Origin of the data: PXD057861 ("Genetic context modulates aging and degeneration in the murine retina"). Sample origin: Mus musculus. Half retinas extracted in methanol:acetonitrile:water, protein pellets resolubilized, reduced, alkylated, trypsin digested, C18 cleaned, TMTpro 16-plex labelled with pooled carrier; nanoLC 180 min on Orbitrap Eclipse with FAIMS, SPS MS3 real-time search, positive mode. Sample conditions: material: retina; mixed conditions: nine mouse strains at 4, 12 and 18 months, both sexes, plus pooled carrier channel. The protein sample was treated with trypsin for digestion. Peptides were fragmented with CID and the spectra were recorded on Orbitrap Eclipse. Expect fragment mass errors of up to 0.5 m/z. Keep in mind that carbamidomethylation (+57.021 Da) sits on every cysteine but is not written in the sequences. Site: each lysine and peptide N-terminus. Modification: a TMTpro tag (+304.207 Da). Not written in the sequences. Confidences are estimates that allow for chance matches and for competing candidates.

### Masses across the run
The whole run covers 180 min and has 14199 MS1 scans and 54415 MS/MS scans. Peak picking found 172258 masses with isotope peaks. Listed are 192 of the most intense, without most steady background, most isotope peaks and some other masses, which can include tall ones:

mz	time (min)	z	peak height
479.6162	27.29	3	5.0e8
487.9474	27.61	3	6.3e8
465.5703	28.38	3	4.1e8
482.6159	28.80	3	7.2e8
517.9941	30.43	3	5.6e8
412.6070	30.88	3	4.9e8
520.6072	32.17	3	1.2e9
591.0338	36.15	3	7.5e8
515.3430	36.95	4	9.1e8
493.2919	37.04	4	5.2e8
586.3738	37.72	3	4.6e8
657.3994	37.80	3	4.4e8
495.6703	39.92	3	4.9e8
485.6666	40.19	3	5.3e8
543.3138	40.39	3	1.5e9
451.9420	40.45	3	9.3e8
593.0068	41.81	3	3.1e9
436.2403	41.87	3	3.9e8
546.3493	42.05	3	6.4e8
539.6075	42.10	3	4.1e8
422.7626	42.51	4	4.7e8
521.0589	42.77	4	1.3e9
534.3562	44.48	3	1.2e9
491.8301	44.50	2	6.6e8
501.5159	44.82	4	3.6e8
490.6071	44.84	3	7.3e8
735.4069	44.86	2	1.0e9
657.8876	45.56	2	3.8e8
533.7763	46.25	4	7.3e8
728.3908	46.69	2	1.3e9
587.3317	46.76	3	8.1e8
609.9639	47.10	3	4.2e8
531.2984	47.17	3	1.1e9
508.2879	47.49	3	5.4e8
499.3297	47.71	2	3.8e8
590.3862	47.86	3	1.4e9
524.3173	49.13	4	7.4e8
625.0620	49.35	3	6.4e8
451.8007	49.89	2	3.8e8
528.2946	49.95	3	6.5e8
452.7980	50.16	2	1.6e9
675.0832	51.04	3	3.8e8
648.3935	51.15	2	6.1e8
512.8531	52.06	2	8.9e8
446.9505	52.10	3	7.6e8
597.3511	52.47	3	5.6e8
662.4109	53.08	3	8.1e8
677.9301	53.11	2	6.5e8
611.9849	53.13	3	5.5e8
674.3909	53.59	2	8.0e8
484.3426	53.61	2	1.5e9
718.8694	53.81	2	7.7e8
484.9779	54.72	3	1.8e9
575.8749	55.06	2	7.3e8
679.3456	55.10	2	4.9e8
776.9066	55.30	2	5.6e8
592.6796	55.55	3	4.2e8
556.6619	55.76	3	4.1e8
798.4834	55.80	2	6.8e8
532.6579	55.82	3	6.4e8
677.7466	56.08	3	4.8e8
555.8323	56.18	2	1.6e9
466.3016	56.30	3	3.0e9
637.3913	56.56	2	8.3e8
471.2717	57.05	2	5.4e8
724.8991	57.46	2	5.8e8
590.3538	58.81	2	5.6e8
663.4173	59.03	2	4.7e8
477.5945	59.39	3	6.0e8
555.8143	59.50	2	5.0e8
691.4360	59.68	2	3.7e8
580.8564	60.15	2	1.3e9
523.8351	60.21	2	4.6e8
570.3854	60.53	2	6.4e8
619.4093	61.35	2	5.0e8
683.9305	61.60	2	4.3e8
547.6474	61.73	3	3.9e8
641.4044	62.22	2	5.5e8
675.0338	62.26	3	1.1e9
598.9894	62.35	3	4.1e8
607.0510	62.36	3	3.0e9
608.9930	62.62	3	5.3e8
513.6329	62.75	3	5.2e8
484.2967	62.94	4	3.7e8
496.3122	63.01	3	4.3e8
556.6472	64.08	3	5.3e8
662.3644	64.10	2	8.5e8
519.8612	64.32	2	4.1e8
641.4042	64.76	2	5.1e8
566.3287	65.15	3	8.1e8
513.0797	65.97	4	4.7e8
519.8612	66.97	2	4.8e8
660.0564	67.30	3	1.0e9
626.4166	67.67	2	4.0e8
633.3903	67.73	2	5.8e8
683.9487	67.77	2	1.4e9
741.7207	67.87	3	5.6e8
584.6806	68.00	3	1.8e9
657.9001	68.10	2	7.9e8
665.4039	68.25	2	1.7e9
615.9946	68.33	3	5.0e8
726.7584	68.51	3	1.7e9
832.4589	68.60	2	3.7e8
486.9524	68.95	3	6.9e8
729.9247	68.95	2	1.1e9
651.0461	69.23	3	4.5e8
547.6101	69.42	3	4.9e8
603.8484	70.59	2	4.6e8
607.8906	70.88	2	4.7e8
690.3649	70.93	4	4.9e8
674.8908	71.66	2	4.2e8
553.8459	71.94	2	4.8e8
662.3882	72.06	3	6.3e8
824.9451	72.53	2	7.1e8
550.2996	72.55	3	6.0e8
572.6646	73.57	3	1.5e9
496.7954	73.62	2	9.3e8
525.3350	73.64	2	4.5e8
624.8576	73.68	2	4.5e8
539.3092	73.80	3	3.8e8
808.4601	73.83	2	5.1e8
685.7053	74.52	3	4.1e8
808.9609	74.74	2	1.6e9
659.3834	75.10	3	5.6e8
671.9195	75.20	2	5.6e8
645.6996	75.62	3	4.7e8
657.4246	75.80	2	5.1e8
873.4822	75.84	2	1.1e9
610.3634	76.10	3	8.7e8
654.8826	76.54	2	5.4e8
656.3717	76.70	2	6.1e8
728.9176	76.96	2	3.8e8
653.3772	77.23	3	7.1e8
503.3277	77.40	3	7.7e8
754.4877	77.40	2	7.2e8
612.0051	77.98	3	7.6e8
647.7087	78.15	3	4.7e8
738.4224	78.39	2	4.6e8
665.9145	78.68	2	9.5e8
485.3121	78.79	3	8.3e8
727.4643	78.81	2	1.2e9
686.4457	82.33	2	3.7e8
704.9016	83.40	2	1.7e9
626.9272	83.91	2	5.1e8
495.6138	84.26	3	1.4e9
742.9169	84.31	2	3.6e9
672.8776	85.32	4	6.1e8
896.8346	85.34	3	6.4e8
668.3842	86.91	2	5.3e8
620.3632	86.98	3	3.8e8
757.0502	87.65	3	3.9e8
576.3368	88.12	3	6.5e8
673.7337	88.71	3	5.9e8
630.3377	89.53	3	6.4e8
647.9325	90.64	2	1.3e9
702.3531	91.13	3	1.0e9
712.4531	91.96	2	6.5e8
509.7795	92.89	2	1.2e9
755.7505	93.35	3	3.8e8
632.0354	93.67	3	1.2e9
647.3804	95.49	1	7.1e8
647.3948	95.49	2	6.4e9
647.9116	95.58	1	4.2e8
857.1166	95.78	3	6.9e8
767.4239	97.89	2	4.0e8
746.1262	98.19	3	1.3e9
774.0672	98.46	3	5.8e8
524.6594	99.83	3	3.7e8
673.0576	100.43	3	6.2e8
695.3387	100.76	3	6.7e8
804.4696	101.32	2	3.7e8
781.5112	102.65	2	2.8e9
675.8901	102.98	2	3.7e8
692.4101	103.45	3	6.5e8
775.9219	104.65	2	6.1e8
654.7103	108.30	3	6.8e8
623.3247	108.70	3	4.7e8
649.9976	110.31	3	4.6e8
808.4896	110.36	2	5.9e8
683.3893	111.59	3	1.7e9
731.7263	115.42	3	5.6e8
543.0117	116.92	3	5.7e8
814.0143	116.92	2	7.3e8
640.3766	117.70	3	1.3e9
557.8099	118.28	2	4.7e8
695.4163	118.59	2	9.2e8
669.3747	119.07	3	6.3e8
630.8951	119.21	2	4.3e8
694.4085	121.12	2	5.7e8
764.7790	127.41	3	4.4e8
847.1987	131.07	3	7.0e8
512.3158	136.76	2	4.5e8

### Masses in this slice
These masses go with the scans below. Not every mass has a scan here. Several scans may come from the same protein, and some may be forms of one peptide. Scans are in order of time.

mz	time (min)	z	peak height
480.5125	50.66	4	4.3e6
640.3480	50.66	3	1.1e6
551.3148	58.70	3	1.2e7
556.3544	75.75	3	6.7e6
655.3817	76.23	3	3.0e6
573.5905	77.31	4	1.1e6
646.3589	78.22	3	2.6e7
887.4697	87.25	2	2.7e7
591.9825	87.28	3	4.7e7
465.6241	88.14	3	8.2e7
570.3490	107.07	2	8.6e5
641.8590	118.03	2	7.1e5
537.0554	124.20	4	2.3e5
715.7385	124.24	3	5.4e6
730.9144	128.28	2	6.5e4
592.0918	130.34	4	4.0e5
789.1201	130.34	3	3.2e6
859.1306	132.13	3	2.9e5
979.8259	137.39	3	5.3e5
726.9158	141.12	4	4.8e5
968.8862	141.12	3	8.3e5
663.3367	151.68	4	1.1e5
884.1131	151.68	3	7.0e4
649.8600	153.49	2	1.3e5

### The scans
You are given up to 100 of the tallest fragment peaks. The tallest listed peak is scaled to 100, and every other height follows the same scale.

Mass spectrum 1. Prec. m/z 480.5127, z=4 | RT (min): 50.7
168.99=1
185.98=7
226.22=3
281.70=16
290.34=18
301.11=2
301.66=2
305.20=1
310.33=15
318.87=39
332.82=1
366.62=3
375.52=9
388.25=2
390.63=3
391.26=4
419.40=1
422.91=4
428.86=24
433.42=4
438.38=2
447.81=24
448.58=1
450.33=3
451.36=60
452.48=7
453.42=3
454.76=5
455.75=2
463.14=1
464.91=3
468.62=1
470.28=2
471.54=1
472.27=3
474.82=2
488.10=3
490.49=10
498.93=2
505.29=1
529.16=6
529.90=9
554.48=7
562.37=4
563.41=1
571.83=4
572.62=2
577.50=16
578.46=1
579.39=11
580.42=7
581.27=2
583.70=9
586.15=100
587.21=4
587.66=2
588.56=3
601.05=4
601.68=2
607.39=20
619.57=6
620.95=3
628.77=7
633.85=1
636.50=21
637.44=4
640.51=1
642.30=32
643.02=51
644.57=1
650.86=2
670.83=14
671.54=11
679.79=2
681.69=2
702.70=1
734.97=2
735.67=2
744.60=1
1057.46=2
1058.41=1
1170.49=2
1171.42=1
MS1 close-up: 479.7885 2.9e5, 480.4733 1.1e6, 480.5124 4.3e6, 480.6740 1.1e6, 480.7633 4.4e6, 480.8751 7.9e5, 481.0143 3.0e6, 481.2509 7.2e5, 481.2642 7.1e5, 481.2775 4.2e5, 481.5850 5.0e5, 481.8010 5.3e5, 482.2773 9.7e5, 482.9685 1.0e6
Leading candidate: CRQIYEEANK, firm
From: Crooked neck-like protein 1 (Crnkl1, P63154)
Assigned peaks: 451.36 = y1, 226.22 = y1++, 636.50 = y3, 318.87 = y3++, 447.81 = y5++, 529.16 = y6++, 1170.49 = y7, 586.15 = y7++, 375.52 = b3++, 642.30 = b7++, 452.48 = y1 iso1, 637.44 = y3 iso1, 1171.42 = y7 iso1

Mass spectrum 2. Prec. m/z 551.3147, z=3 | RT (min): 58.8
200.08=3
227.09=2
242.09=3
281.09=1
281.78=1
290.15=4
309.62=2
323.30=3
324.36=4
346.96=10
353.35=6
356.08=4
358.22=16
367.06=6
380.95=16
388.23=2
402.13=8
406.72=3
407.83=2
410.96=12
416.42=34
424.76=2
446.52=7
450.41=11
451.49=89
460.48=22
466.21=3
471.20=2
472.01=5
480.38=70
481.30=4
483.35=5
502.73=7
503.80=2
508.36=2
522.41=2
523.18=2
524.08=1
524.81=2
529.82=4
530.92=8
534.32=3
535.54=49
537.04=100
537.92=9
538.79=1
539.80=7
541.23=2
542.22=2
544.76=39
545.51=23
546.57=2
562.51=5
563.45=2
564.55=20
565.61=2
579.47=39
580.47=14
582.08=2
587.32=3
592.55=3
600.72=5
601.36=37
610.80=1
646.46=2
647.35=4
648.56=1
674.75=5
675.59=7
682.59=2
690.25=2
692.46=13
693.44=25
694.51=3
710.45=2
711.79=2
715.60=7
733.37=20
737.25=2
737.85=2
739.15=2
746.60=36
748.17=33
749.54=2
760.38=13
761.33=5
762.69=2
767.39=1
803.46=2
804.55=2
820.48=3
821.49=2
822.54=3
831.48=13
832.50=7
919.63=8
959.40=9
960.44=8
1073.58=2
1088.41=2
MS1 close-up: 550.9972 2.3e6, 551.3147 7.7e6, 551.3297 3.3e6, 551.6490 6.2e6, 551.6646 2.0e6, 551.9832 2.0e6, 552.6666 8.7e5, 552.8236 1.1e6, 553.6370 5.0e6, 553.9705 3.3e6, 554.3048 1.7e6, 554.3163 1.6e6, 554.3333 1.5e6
Leading candidate: unknown

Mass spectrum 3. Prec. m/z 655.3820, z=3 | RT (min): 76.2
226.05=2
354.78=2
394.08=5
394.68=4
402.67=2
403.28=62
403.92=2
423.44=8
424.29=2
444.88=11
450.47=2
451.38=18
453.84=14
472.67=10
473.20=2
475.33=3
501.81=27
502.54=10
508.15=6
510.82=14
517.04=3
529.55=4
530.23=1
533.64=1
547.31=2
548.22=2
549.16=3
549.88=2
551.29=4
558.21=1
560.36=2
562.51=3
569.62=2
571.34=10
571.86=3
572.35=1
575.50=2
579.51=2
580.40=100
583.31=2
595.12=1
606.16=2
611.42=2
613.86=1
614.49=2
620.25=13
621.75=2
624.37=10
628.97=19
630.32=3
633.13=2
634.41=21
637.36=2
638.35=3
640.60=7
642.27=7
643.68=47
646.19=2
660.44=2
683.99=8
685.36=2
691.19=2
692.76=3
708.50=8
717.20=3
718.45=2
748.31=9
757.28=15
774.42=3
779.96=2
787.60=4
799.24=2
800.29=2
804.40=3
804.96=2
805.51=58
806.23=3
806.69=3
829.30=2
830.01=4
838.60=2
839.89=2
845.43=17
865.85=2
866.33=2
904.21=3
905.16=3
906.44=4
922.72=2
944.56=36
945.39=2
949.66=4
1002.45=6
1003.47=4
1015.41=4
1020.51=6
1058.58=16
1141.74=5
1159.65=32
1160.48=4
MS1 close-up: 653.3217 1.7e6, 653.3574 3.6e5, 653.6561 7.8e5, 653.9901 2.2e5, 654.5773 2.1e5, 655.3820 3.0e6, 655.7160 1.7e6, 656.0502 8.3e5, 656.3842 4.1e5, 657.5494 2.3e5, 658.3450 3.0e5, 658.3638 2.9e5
Leading candidate: LELGGAVNTPQEK, firm
From: BBSome complex member BBS7 (Bbs7, Q8K2G4)
Assigned peaks: 451.38 = y1, 580.40 = y2, 708.50 = y3, 805.51 = y4, 403.28 = y4++, 906.44 = y5, 453.84 = y5++, 1020.51 = y6, 510.82 = y6++, 560.36 = y7++, 624.37 = y9++, 547.31 = b2, 845.43 = b6, 944.56 = b7, 472.67 = b7++, 1058.58 = b8, 1159.65 = b9, 628.97 = b10++, 757.28 = b12++, 501.81 = y6-H2O++, 571.34 = b9-H2O++, 945.39 = b7 iso1, 1160.48 = b9 iso1

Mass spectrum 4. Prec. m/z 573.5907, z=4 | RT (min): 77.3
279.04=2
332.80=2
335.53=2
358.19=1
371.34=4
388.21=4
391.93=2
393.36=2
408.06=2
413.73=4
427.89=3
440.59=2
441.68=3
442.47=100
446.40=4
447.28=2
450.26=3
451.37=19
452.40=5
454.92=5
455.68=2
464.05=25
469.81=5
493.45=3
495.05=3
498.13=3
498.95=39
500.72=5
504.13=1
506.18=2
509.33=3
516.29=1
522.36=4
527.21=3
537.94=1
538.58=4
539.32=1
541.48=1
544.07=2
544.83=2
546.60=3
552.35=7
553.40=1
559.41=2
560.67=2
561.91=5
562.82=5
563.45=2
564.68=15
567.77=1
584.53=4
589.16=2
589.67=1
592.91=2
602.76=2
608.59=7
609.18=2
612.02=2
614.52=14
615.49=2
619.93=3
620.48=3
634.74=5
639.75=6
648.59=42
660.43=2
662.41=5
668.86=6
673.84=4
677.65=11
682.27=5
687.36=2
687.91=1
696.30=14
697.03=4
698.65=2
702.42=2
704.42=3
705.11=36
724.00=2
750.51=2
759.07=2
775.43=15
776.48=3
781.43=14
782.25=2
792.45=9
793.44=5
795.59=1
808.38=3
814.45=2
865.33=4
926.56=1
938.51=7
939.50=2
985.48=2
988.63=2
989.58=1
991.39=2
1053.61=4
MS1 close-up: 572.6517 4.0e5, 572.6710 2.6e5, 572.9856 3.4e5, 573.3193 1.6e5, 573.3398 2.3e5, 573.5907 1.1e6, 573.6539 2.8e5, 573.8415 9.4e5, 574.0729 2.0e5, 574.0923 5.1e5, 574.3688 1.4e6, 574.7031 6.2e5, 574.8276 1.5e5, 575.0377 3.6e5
Leading candidate: ELDLYDNQIKK, firm
From: Protein phosphatase 1 regulatory subunit 7 (Ppp1r7, Q3UM45)
Assigned peaks: 451.37 = y1, 442.47 = y2++, 498.95 = y3++, 677.65 = y6++, 662.41 = b3, 775.43 = b4, 938.51 = b5, 1053.61 = b6, 648.59 = b8++, 705.11 = b9++, 696.30 = b9-H2O++ or b9-NH3++, 452.40 = y1 iso1, 776.48 = b4 iso1, 939.50 = b5 iso1

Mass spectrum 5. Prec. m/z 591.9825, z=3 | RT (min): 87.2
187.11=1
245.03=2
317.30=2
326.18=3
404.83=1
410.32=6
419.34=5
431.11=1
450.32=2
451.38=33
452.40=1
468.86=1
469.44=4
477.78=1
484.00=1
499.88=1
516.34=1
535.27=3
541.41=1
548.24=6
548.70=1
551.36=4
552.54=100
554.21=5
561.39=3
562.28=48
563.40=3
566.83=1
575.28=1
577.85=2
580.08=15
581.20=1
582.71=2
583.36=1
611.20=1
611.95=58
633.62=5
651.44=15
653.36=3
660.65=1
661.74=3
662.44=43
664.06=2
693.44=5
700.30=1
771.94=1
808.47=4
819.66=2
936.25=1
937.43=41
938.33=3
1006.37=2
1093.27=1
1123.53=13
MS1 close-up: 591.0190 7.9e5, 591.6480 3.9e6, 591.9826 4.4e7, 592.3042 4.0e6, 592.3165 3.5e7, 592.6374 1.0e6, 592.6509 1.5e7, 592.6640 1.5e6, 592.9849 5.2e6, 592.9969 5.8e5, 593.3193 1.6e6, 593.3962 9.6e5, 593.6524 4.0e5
Leading candidate: CDIDEWVTK, firm
From: Retinoschisin (Rs1, Q9Z1L4)
Assigned peaks: 451.38 = y1, 552.54 = y2, 651.44 = y3, 326.18 = y3++, 419.34 = y4++, 693.44 = b3, 808.47 = b4, 937.43 = b5, 469.44 = b5++, 1123.53 = b6, 611.95 = b7++, 662.44 = b8++, 410.32 = y4-H2O++, 653.36 = b8-H2O++, 562.28 = b6++ or b2-H2O, 452.40 = y1 iso1, 938.33 = b5 iso1

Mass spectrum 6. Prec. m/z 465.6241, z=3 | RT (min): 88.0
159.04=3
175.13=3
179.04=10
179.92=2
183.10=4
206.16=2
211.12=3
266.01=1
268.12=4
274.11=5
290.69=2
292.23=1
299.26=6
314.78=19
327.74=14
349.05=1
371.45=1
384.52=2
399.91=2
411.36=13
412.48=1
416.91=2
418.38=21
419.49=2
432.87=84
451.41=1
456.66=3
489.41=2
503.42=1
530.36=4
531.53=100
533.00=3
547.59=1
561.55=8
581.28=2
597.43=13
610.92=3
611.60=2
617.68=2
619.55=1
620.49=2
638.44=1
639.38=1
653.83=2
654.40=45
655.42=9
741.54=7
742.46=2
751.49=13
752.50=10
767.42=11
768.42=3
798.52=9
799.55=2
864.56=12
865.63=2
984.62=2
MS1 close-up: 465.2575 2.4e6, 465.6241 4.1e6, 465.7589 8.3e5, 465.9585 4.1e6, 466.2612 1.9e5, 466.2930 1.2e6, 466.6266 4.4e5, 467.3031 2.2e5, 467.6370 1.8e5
Leading candidate: LIPLGWHVR, firm
From: Retinoschisin (Rs1, Q9Z1L4)
Assigned peaks: 175.13 = y1, 274.11 = y2, 411.36 = y3, 206.16 = y3++, 597.43 = y4, 299.26 = y4++, 654.40 = y5, 327.74 = y5++, 767.42 = y6, 384.52 = y6++, 864.56 = y7, 432.87 = y7++, 418.38 = b1, 531.53 = b2, 314.78 = b3++, 741.54 = b4, 798.52 = b5, 399.91 = b5++, 561.55 = b7++, 610.92 = b8++, 159.04 = Imm-W, 412.48 = y3 iso1, 419.49 = b1 iso1, 655.42 = y5 iso1, 742.46 = b4 iso1, 768.42 = y6 iso1, 799.55 = b5 iso1, 865.63 = y7 iso1

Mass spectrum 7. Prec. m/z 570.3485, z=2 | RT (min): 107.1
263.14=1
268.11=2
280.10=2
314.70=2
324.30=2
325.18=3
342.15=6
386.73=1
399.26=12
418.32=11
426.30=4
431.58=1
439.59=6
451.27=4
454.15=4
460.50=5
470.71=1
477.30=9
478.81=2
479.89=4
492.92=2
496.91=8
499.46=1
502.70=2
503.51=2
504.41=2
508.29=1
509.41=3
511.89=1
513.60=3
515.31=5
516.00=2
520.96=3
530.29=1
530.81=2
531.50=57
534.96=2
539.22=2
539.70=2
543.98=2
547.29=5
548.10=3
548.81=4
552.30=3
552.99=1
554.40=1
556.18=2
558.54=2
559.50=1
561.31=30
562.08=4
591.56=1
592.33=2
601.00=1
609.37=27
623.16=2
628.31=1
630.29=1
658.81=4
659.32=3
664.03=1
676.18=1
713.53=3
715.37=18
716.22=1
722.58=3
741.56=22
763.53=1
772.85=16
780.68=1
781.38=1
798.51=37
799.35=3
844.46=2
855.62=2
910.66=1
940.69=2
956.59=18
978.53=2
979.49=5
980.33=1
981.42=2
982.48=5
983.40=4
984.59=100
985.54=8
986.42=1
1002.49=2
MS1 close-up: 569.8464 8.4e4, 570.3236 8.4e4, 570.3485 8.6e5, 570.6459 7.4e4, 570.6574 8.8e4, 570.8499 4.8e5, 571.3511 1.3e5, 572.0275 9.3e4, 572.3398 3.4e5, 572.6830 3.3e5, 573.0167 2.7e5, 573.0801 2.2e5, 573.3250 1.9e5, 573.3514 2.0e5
Compared with scan 6, the neutral mass is about 255.17 Da lighter. The peaks in common include that scan's b1, b2, b4 and b5. Moved by the same mass: that scan's y4 to 342.15 (y2 here), y5 to 399.26 (y3 here), y7 to 609.37 (y5 here).
Leading candidate: LIPLGWH, firm
From: Retinoschisin (Rs1, Q9Z1L4)
Assigned peaks: 342.15 = y2, 399.26 = y3, 609.37 = y5, 418.32 = b1, 531.50 = b2, 741.56 = b4, 798.51 = b5, 984.59 = b6, 325.18 = y2-NH3, 503.51 = a2, 713.53 = a4, 956.59 = a6, 561.31 = p-H2O++, 799.35 = b5 iso1, 985.54 = b6 iso1

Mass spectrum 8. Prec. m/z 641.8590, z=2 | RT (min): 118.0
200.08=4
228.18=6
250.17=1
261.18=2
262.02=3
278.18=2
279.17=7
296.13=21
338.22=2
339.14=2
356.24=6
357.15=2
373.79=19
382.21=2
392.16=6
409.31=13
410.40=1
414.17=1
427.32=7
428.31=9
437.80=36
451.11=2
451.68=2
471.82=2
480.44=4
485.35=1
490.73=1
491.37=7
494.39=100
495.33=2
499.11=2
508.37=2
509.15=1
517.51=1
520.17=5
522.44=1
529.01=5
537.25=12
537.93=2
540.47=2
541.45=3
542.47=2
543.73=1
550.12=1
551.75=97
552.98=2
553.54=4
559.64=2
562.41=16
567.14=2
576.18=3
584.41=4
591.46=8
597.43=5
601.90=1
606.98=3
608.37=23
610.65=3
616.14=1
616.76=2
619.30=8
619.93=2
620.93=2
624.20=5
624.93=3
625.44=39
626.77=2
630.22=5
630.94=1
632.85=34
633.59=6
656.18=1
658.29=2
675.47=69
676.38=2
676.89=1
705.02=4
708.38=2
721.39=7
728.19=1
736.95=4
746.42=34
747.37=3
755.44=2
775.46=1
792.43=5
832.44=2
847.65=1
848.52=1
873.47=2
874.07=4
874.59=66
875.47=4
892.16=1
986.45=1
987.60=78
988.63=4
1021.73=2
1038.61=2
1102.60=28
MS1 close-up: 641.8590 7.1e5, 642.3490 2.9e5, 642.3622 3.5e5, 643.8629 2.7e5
Leading candidate: WAIAQLNY, firm
From: Cytoplasmic dynein 1 heavy chain 1 (Dync1h1, Q9JHU4)
Assigned peaks: 296.13 = y2, 409.31 = y3, 537.25 = y4, 608.37 = y5, 721.39 = y6, 792.43 = y7, 491.37 = b1, 562.41 = b2, 675.47 = b3, 746.42 = b4, 874.59 = b5, 987.60 = b6, 279.17 = y2-NH3, 392.16 = y3-NH3, 632.85 = p-H2O++, 410.40 = y3 iso1, 676.38 = b3 iso1, 747.37 = b4 iso1, 875.47 = b5 iso1, 988.63 = b6 iso1

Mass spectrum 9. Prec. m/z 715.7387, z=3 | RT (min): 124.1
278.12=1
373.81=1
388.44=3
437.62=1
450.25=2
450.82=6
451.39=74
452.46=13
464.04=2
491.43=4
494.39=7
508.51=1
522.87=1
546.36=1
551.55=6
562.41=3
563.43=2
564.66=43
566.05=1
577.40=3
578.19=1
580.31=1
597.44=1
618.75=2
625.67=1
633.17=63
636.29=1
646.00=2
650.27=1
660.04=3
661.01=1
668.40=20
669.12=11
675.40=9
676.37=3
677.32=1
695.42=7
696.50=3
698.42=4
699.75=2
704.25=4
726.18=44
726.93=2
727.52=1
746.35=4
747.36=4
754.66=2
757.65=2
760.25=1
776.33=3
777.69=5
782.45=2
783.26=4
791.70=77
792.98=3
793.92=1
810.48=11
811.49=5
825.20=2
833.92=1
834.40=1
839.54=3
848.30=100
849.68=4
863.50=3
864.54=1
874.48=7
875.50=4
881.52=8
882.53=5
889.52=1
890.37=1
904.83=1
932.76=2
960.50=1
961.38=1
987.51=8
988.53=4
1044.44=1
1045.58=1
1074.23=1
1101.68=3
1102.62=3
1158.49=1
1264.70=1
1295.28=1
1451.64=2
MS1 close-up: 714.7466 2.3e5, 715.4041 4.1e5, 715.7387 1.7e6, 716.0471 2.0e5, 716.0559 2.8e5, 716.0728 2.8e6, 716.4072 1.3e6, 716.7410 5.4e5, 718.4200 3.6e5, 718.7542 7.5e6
Compared with scan 8, this peptide measures about 862.49 Da heavier. Shared peaks include scan 8's b1, b2, b3, b4, b5 and b6.
Leading candidate: WAIAQLNYADMLK, firm
From: Cytoplasmic dynein 1 heavy chain 1 (Dync1h1, Q9JHU4)
Assigned peaks: 451.39 = y1, 564.66 = y2, 695.42 = y3, 810.48 = y4, 881.52 = y5, 491.43 = b1, 562.41 = b2, 675.40 = b3, 746.35 = b4, 874.48 = b5, 987.51 = b6, 494.39 = b6++, 1101.68 = b7, 551.55 = b7++, 633.17 = b8++, 668.40 = b9++, 726.18 = b10++, 791.70 = b11++, 848.30 = b12++, 863.50 = y5-H2O, 782.45 = b11-H2O++, 452.46 = y1 iso1, 676.37 = b3 iso1, 696.50 = y3 iso1, 811.49 = y4 iso1, 864.54 = y5-H2O iso1, 875.50 = b5 iso1, 882.53 = y5 iso1, 988.53 = b6 iso1

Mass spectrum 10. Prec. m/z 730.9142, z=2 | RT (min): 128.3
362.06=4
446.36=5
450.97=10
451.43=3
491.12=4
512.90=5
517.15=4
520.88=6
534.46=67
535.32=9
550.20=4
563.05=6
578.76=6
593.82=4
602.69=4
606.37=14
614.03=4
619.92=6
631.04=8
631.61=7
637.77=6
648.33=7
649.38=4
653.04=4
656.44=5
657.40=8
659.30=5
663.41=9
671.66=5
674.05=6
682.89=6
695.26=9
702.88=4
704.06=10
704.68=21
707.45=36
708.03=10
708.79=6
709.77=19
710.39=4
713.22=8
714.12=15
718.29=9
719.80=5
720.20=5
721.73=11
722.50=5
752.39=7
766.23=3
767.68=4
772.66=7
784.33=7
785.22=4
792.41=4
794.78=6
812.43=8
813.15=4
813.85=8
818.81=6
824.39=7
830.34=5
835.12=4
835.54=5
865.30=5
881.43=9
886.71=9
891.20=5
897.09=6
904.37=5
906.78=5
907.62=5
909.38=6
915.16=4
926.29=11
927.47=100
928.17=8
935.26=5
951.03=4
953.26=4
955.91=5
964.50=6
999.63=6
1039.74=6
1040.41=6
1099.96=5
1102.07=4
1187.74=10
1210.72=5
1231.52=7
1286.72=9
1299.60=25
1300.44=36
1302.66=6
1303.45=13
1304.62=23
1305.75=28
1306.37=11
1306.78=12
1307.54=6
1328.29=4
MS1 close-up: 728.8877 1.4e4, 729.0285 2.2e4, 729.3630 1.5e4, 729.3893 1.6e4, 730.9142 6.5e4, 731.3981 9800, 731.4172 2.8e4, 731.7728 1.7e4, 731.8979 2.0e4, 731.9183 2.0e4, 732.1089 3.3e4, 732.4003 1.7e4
Leading candidate: GGFFVDLFVR, good
From: N-alpha-acetyltransferase 20 (Naa20, P61600)
Assigned peaks: 534.46 = y4, 713.22 = b4, 812.43 = b5, 927.47 = b6, 1187.74 = b8, 1286.72 = b9, 695.26 = b4-H2O, 721.73 = p-H2O++, 535.32 = y4 iso1

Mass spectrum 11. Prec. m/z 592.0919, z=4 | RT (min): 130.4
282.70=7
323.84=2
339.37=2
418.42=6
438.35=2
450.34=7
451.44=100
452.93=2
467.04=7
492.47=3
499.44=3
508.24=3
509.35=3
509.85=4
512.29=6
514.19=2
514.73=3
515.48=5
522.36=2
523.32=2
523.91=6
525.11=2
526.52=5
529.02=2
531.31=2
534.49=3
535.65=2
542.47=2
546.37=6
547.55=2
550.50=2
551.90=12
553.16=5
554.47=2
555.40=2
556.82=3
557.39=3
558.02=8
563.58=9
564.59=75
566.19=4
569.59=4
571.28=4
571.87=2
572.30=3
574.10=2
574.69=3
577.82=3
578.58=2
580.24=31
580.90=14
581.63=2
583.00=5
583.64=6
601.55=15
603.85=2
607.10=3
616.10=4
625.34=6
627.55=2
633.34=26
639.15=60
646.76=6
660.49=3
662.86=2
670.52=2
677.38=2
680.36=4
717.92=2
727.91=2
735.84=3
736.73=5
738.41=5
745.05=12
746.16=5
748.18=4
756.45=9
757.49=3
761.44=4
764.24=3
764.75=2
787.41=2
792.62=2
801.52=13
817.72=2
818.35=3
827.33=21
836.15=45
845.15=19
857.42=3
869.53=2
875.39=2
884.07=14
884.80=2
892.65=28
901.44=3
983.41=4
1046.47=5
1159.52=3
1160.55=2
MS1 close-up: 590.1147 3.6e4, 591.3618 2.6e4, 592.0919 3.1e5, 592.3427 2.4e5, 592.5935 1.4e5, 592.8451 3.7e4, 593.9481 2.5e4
Leading candidate: LLDDNGNIAEELSILK, firm
From: Selenoprotein F (Selenof, Q9ERR7)
Assigned peaks: 451.44 = y1, 564.59 = y2, 418.42 = b1, 580.24 = b8++, 745.05 = b11++, 801.52 = b12++, 845.15 = b13++, 836.15 = b13-H2O++, 892.65 = b14-H2O++

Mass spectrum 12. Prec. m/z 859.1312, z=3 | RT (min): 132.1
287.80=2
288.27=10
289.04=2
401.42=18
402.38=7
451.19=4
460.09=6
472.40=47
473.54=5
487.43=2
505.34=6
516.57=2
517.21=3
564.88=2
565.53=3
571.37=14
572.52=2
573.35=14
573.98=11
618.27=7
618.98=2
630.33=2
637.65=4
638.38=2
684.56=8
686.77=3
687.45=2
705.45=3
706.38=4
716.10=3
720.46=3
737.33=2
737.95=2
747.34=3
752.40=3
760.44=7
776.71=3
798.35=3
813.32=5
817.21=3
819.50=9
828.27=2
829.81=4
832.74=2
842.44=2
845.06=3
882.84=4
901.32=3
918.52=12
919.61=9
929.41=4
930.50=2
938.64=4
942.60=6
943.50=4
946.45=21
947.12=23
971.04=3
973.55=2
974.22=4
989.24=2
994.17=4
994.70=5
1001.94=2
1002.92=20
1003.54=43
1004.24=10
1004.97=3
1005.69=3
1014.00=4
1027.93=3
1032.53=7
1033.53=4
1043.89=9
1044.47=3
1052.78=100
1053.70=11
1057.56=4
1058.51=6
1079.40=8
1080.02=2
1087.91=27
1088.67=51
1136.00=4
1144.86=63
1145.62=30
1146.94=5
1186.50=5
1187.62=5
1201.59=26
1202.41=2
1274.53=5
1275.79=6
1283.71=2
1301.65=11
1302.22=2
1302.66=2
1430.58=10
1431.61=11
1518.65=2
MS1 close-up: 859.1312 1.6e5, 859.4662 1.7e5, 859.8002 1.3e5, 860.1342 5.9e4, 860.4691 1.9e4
Leading candidate: SLLSNVNIEDEDEELVAIIR, firm
From: Calmodulin-regulated spectrin-associated protein 1 (Camsap1, A2AHC3)
Assigned peaks: 288.27 = y2, 401.42 = y3, 472.40 = y4, 571.37 = y5, 684.56 = y6, 942.60 = y8, 1057.56 = y9, 1186.50 = y10, 1301.65 = y11, 1430.58 = y12, 505.34 = b2, 618.27 = b3, 705.45 = b4, 819.50 = b5, 918.52 = b6, 1032.53 = b7, 573.35 = b8++, 1518.65 = b11, 946.45 = b14++, 1002.92 = b15++, 1052.78 = b16++, 1087.91 = b17++, 1144.86 = b18++, 1201.59 = b19++, 687.45 = b4-H2O, 402.38 = y3 iso1, 473.54 = y4 iso1, 572.52 = y5 iso1, 943.50 = y8 iso1, 1033.53 = b7 iso1

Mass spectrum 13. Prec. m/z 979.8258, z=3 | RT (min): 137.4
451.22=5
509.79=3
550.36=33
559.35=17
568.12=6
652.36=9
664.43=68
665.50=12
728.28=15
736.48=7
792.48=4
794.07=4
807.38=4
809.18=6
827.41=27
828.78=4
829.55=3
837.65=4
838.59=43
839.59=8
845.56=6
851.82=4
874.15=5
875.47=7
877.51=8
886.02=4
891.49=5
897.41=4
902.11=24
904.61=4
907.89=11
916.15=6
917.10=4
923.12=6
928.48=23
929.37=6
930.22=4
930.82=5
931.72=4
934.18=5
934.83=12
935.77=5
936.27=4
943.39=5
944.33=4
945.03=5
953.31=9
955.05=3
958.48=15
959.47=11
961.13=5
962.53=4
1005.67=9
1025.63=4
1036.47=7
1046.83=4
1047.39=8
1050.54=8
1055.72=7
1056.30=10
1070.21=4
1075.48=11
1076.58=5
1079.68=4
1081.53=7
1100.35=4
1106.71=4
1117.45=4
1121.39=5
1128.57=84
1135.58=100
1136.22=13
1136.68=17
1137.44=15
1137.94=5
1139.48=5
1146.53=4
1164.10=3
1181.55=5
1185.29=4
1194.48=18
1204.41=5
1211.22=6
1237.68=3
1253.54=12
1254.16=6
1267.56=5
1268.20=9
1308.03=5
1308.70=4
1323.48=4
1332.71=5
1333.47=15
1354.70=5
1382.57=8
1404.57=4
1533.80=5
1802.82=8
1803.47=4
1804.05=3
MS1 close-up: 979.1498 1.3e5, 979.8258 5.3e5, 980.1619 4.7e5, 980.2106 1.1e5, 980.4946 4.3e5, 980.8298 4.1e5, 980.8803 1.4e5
Leading candidate: YAIGEPTVPSTLAEEFTYNPFMR, firm
From: Hydroxyacylglutathione hydrolase, mitochondrial (Hagh, Q99KB8)
Assigned peaks: 550.36 = y4, 664.43 = y5, 827.41 = y6, 928.48 = y7, 1075.48 = y8, 1333.47 = y10, 1404.57 = y11, 1802.82 = y15, 902.11 = y15++, 1050.54 = y18++, 652.36 = b3, 838.59 = b5, 1036.47 = b7, 1135.58 = b8, 1533.80 = b12, 1005.67 = b16++, 1056.30 = b17++, 1194.48 = b19++, 1047.39 = b17-H2O++, 1128.57 = b18-H2O++, 665.50 = y5 iso1, 839.59 = b5 iso1, 929.37 = y7 iso1, 1076.58 = y8 iso1

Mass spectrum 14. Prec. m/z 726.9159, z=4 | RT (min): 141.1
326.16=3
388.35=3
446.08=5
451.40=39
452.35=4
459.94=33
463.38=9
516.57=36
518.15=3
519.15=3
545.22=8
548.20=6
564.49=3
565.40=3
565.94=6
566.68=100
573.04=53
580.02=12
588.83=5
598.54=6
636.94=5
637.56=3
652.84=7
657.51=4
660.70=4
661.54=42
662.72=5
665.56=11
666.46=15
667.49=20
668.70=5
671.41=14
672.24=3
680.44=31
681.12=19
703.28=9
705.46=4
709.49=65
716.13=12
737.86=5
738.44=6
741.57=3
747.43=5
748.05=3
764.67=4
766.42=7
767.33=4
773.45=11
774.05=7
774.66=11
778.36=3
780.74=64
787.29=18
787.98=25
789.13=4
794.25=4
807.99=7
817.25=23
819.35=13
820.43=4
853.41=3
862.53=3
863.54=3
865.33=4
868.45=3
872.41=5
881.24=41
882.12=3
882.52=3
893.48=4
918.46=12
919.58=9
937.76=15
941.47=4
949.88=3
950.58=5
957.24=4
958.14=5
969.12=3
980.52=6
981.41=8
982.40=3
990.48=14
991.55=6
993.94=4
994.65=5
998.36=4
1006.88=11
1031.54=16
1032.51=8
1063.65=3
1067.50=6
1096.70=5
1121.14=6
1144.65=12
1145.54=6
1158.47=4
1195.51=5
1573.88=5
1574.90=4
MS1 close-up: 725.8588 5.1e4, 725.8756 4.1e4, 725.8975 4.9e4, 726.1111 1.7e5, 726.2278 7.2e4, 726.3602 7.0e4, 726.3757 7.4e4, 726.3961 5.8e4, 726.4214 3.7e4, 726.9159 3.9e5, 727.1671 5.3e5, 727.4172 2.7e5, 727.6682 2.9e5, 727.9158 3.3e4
Leading candidate: TAIDNVLIQSDVPIDLLDVDK, firm
From: BBSome complex member BBS7 (Bbs7, Q8K2G4)
Assigned peaks: 451.40 = y1, 665.56 = y3, 893.48 = y5, 666.46 = y9++, 716.13 = y10++, 773.45 = y11++, 817.25 = y12++, 881.24 = y13++, 937.76 = y14++, 705.46 = b4, 819.35 = b5, 918.46 = b6, 459.94 = b6++, 1031.54 = b7, 516.57 = b7++, 1144.65 = b8, 573.04 = b8++, 680.44 = b10++, 1573.88 = b12, 787.29 = b12++, 1006.88 = b16++, 671.41 = b10-H2O++, 452.35 = y1 iso1, 820.43 = b5 iso1, 919.58 = b6 iso1, 1032.51 = b7 iso1, 1145.54 = b8 iso1, 1574.90 = b12 iso1

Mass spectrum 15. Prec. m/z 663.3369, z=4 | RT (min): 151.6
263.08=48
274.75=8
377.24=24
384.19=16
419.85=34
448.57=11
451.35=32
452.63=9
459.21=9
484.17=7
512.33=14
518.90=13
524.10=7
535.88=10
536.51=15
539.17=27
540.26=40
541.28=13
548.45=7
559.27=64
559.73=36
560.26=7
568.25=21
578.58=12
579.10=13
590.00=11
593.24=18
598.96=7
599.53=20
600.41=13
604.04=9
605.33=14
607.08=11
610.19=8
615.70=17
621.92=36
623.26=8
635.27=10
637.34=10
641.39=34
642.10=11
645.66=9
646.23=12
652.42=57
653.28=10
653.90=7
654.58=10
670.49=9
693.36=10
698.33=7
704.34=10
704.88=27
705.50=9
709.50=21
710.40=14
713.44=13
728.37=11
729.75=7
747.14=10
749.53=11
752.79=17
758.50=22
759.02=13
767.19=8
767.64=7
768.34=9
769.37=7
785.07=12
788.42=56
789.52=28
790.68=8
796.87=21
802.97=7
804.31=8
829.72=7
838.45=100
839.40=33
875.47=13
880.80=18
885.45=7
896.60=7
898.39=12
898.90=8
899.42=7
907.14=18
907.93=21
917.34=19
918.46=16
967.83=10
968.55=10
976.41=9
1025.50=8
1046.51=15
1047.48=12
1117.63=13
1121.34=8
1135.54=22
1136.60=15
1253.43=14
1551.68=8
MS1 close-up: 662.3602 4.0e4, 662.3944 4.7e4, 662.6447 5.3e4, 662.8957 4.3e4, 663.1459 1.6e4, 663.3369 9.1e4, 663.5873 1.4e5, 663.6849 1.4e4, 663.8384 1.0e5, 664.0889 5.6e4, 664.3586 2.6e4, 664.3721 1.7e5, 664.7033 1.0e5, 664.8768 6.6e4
Against scan 13, the neutral mass is about 287.14 Da lighter. Recurring here: scan 13's b3, b5 and b8. Moved by the same mass: that scan's y4 to 263.08 (y2 here), y5 to 377.24 (y3 here), y6 to 540.26 (y4 here), y7 to 641.39 (y5 here), y8 to 788.42 (y6 here).
Leading candidate: YAIGEPTVPSTLAEEFTYNPF, firm
From: Hydroxyacylglutathione hydrolase, mitochondrial (Hagh, Q99KB8)
Assigned peaks: 263.08 = y2, 377.24 = y3, 540.26 = y4, 641.39 = y5, 788.42 = y6, 917.34 = y7, 1046.51 = y8, 539.17 = b2, 652.42 = b3, 709.50 = b4, 838.45 = b5, 419.85 = b5++, 1135.54 = b8, 767.64 = b12++, 802.97 = b13++, 623.26 = y5-H2O, 1117.63 = y9 or b8-H2O, 541.28 = y4 iso1, 653.28 = b3 iso1, 789.52 = y6 iso1, 839.40 = b5 iso1, 1047.48 = y8 iso1, 1136.60 = b8 iso1

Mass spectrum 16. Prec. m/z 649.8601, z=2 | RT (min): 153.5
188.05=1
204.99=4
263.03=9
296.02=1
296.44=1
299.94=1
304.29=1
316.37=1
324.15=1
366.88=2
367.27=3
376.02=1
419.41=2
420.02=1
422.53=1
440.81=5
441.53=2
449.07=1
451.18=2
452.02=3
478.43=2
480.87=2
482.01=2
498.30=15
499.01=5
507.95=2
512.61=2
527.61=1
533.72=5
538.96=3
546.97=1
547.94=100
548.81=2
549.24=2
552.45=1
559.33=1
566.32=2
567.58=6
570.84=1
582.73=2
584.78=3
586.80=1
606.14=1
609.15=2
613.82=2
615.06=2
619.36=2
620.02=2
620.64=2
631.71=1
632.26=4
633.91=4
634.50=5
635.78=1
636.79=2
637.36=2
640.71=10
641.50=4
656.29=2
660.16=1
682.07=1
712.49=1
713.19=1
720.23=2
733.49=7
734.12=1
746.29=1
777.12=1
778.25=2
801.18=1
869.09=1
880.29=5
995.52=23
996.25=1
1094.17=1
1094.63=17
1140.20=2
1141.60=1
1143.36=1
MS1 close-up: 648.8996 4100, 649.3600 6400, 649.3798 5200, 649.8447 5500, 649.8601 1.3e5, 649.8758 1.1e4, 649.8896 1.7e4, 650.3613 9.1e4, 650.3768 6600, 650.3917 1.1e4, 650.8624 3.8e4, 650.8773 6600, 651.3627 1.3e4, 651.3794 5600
Leading candidate: IMALFDVW, firm
From: Cytoplasmic dynein 1 heavy chain 1 (Dync1h1, Q9JHU4)
Assigned peaks: 204.99 = y1, 549.24 = b2, 733.49 = b4, 880.29 = b5, 995.52 = b6, 1094.63 = b7, 640.71 = p-H2O++

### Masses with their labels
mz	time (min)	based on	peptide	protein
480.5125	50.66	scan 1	CRQIYEEANK	Crnkl1
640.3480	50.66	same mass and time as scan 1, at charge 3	CRQIYEEANK	Crnkl1
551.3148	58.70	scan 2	unknown	-
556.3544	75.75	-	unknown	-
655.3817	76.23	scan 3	LELGGAVNTPQEK	Bbs7
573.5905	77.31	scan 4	ELDLYDNQIKK	Ppp1r7
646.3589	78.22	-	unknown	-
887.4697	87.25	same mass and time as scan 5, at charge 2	CDIDEWVTK	Rs1
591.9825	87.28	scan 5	CDIDEWVTK	Rs1
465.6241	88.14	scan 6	LIPLGWHVR	Rs1
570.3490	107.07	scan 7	LIPLGWH	Rs1
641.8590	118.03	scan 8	WAIAQLNY	Dync1h1
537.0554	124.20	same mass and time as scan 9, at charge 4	WAIAQLNYADMLK	Dync1h1
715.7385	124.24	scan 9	WAIAQLNYADMLK	Dync1h1
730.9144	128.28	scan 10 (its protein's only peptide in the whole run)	GGFFVDLFVR	Naa20 (rests on one peptide)
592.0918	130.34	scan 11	LLDDNGNIAEELSILK	Selenof
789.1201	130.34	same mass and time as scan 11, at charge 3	LLDDNGNIAEELSILK	Selenof
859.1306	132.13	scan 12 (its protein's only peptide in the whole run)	SLLSNVNIEDEDEELVAIIR	Camsap1 (rests on one peptide)
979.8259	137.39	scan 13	YAIGEPTVPSTLAEEFTYNPFMR	Hagh
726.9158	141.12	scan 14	TAIDNVLIQSDVPIDLLDVDK	Bbs7
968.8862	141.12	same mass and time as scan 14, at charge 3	TAIDNVLIQSDVPIDLLDVDK	Bbs7
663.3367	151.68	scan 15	YAIGEPTVPSTLAEEFTYNPF	Hagh
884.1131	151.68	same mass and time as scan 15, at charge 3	YAIGEPTVPSTLAEEFTYNPF	Hagh
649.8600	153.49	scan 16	IMALFDVW	Dync1h1

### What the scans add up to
- Scans 3 and 14: 2 peptides of BBSome complex member BBS7 (Bbs7, Q8K2G4). These scans cover residues 69-81 and 402-422 of its 715 residues.
- Scans 5, 6 and 7: 3 peptides of Retinoschisin (Rs1, Q9Z1L4). These scans cover residues 142-150 and 201-209 of its 224 residues.
- Scans 8, 9 and 16: 3 peptides of Cytoplasmic dynein 1 heavy chain 1 (Dync1h1, Q9JHU4). These scans cover residues 1528-1535 and 3393-3405 of its 4644 residues.
- Scans 13 and 15: 2 peptides of Hydroxyacylglutathione hydrolase, mitochondrial (Hagh, Q99KB8). These scans cover residues 253-275 of its 309 residues.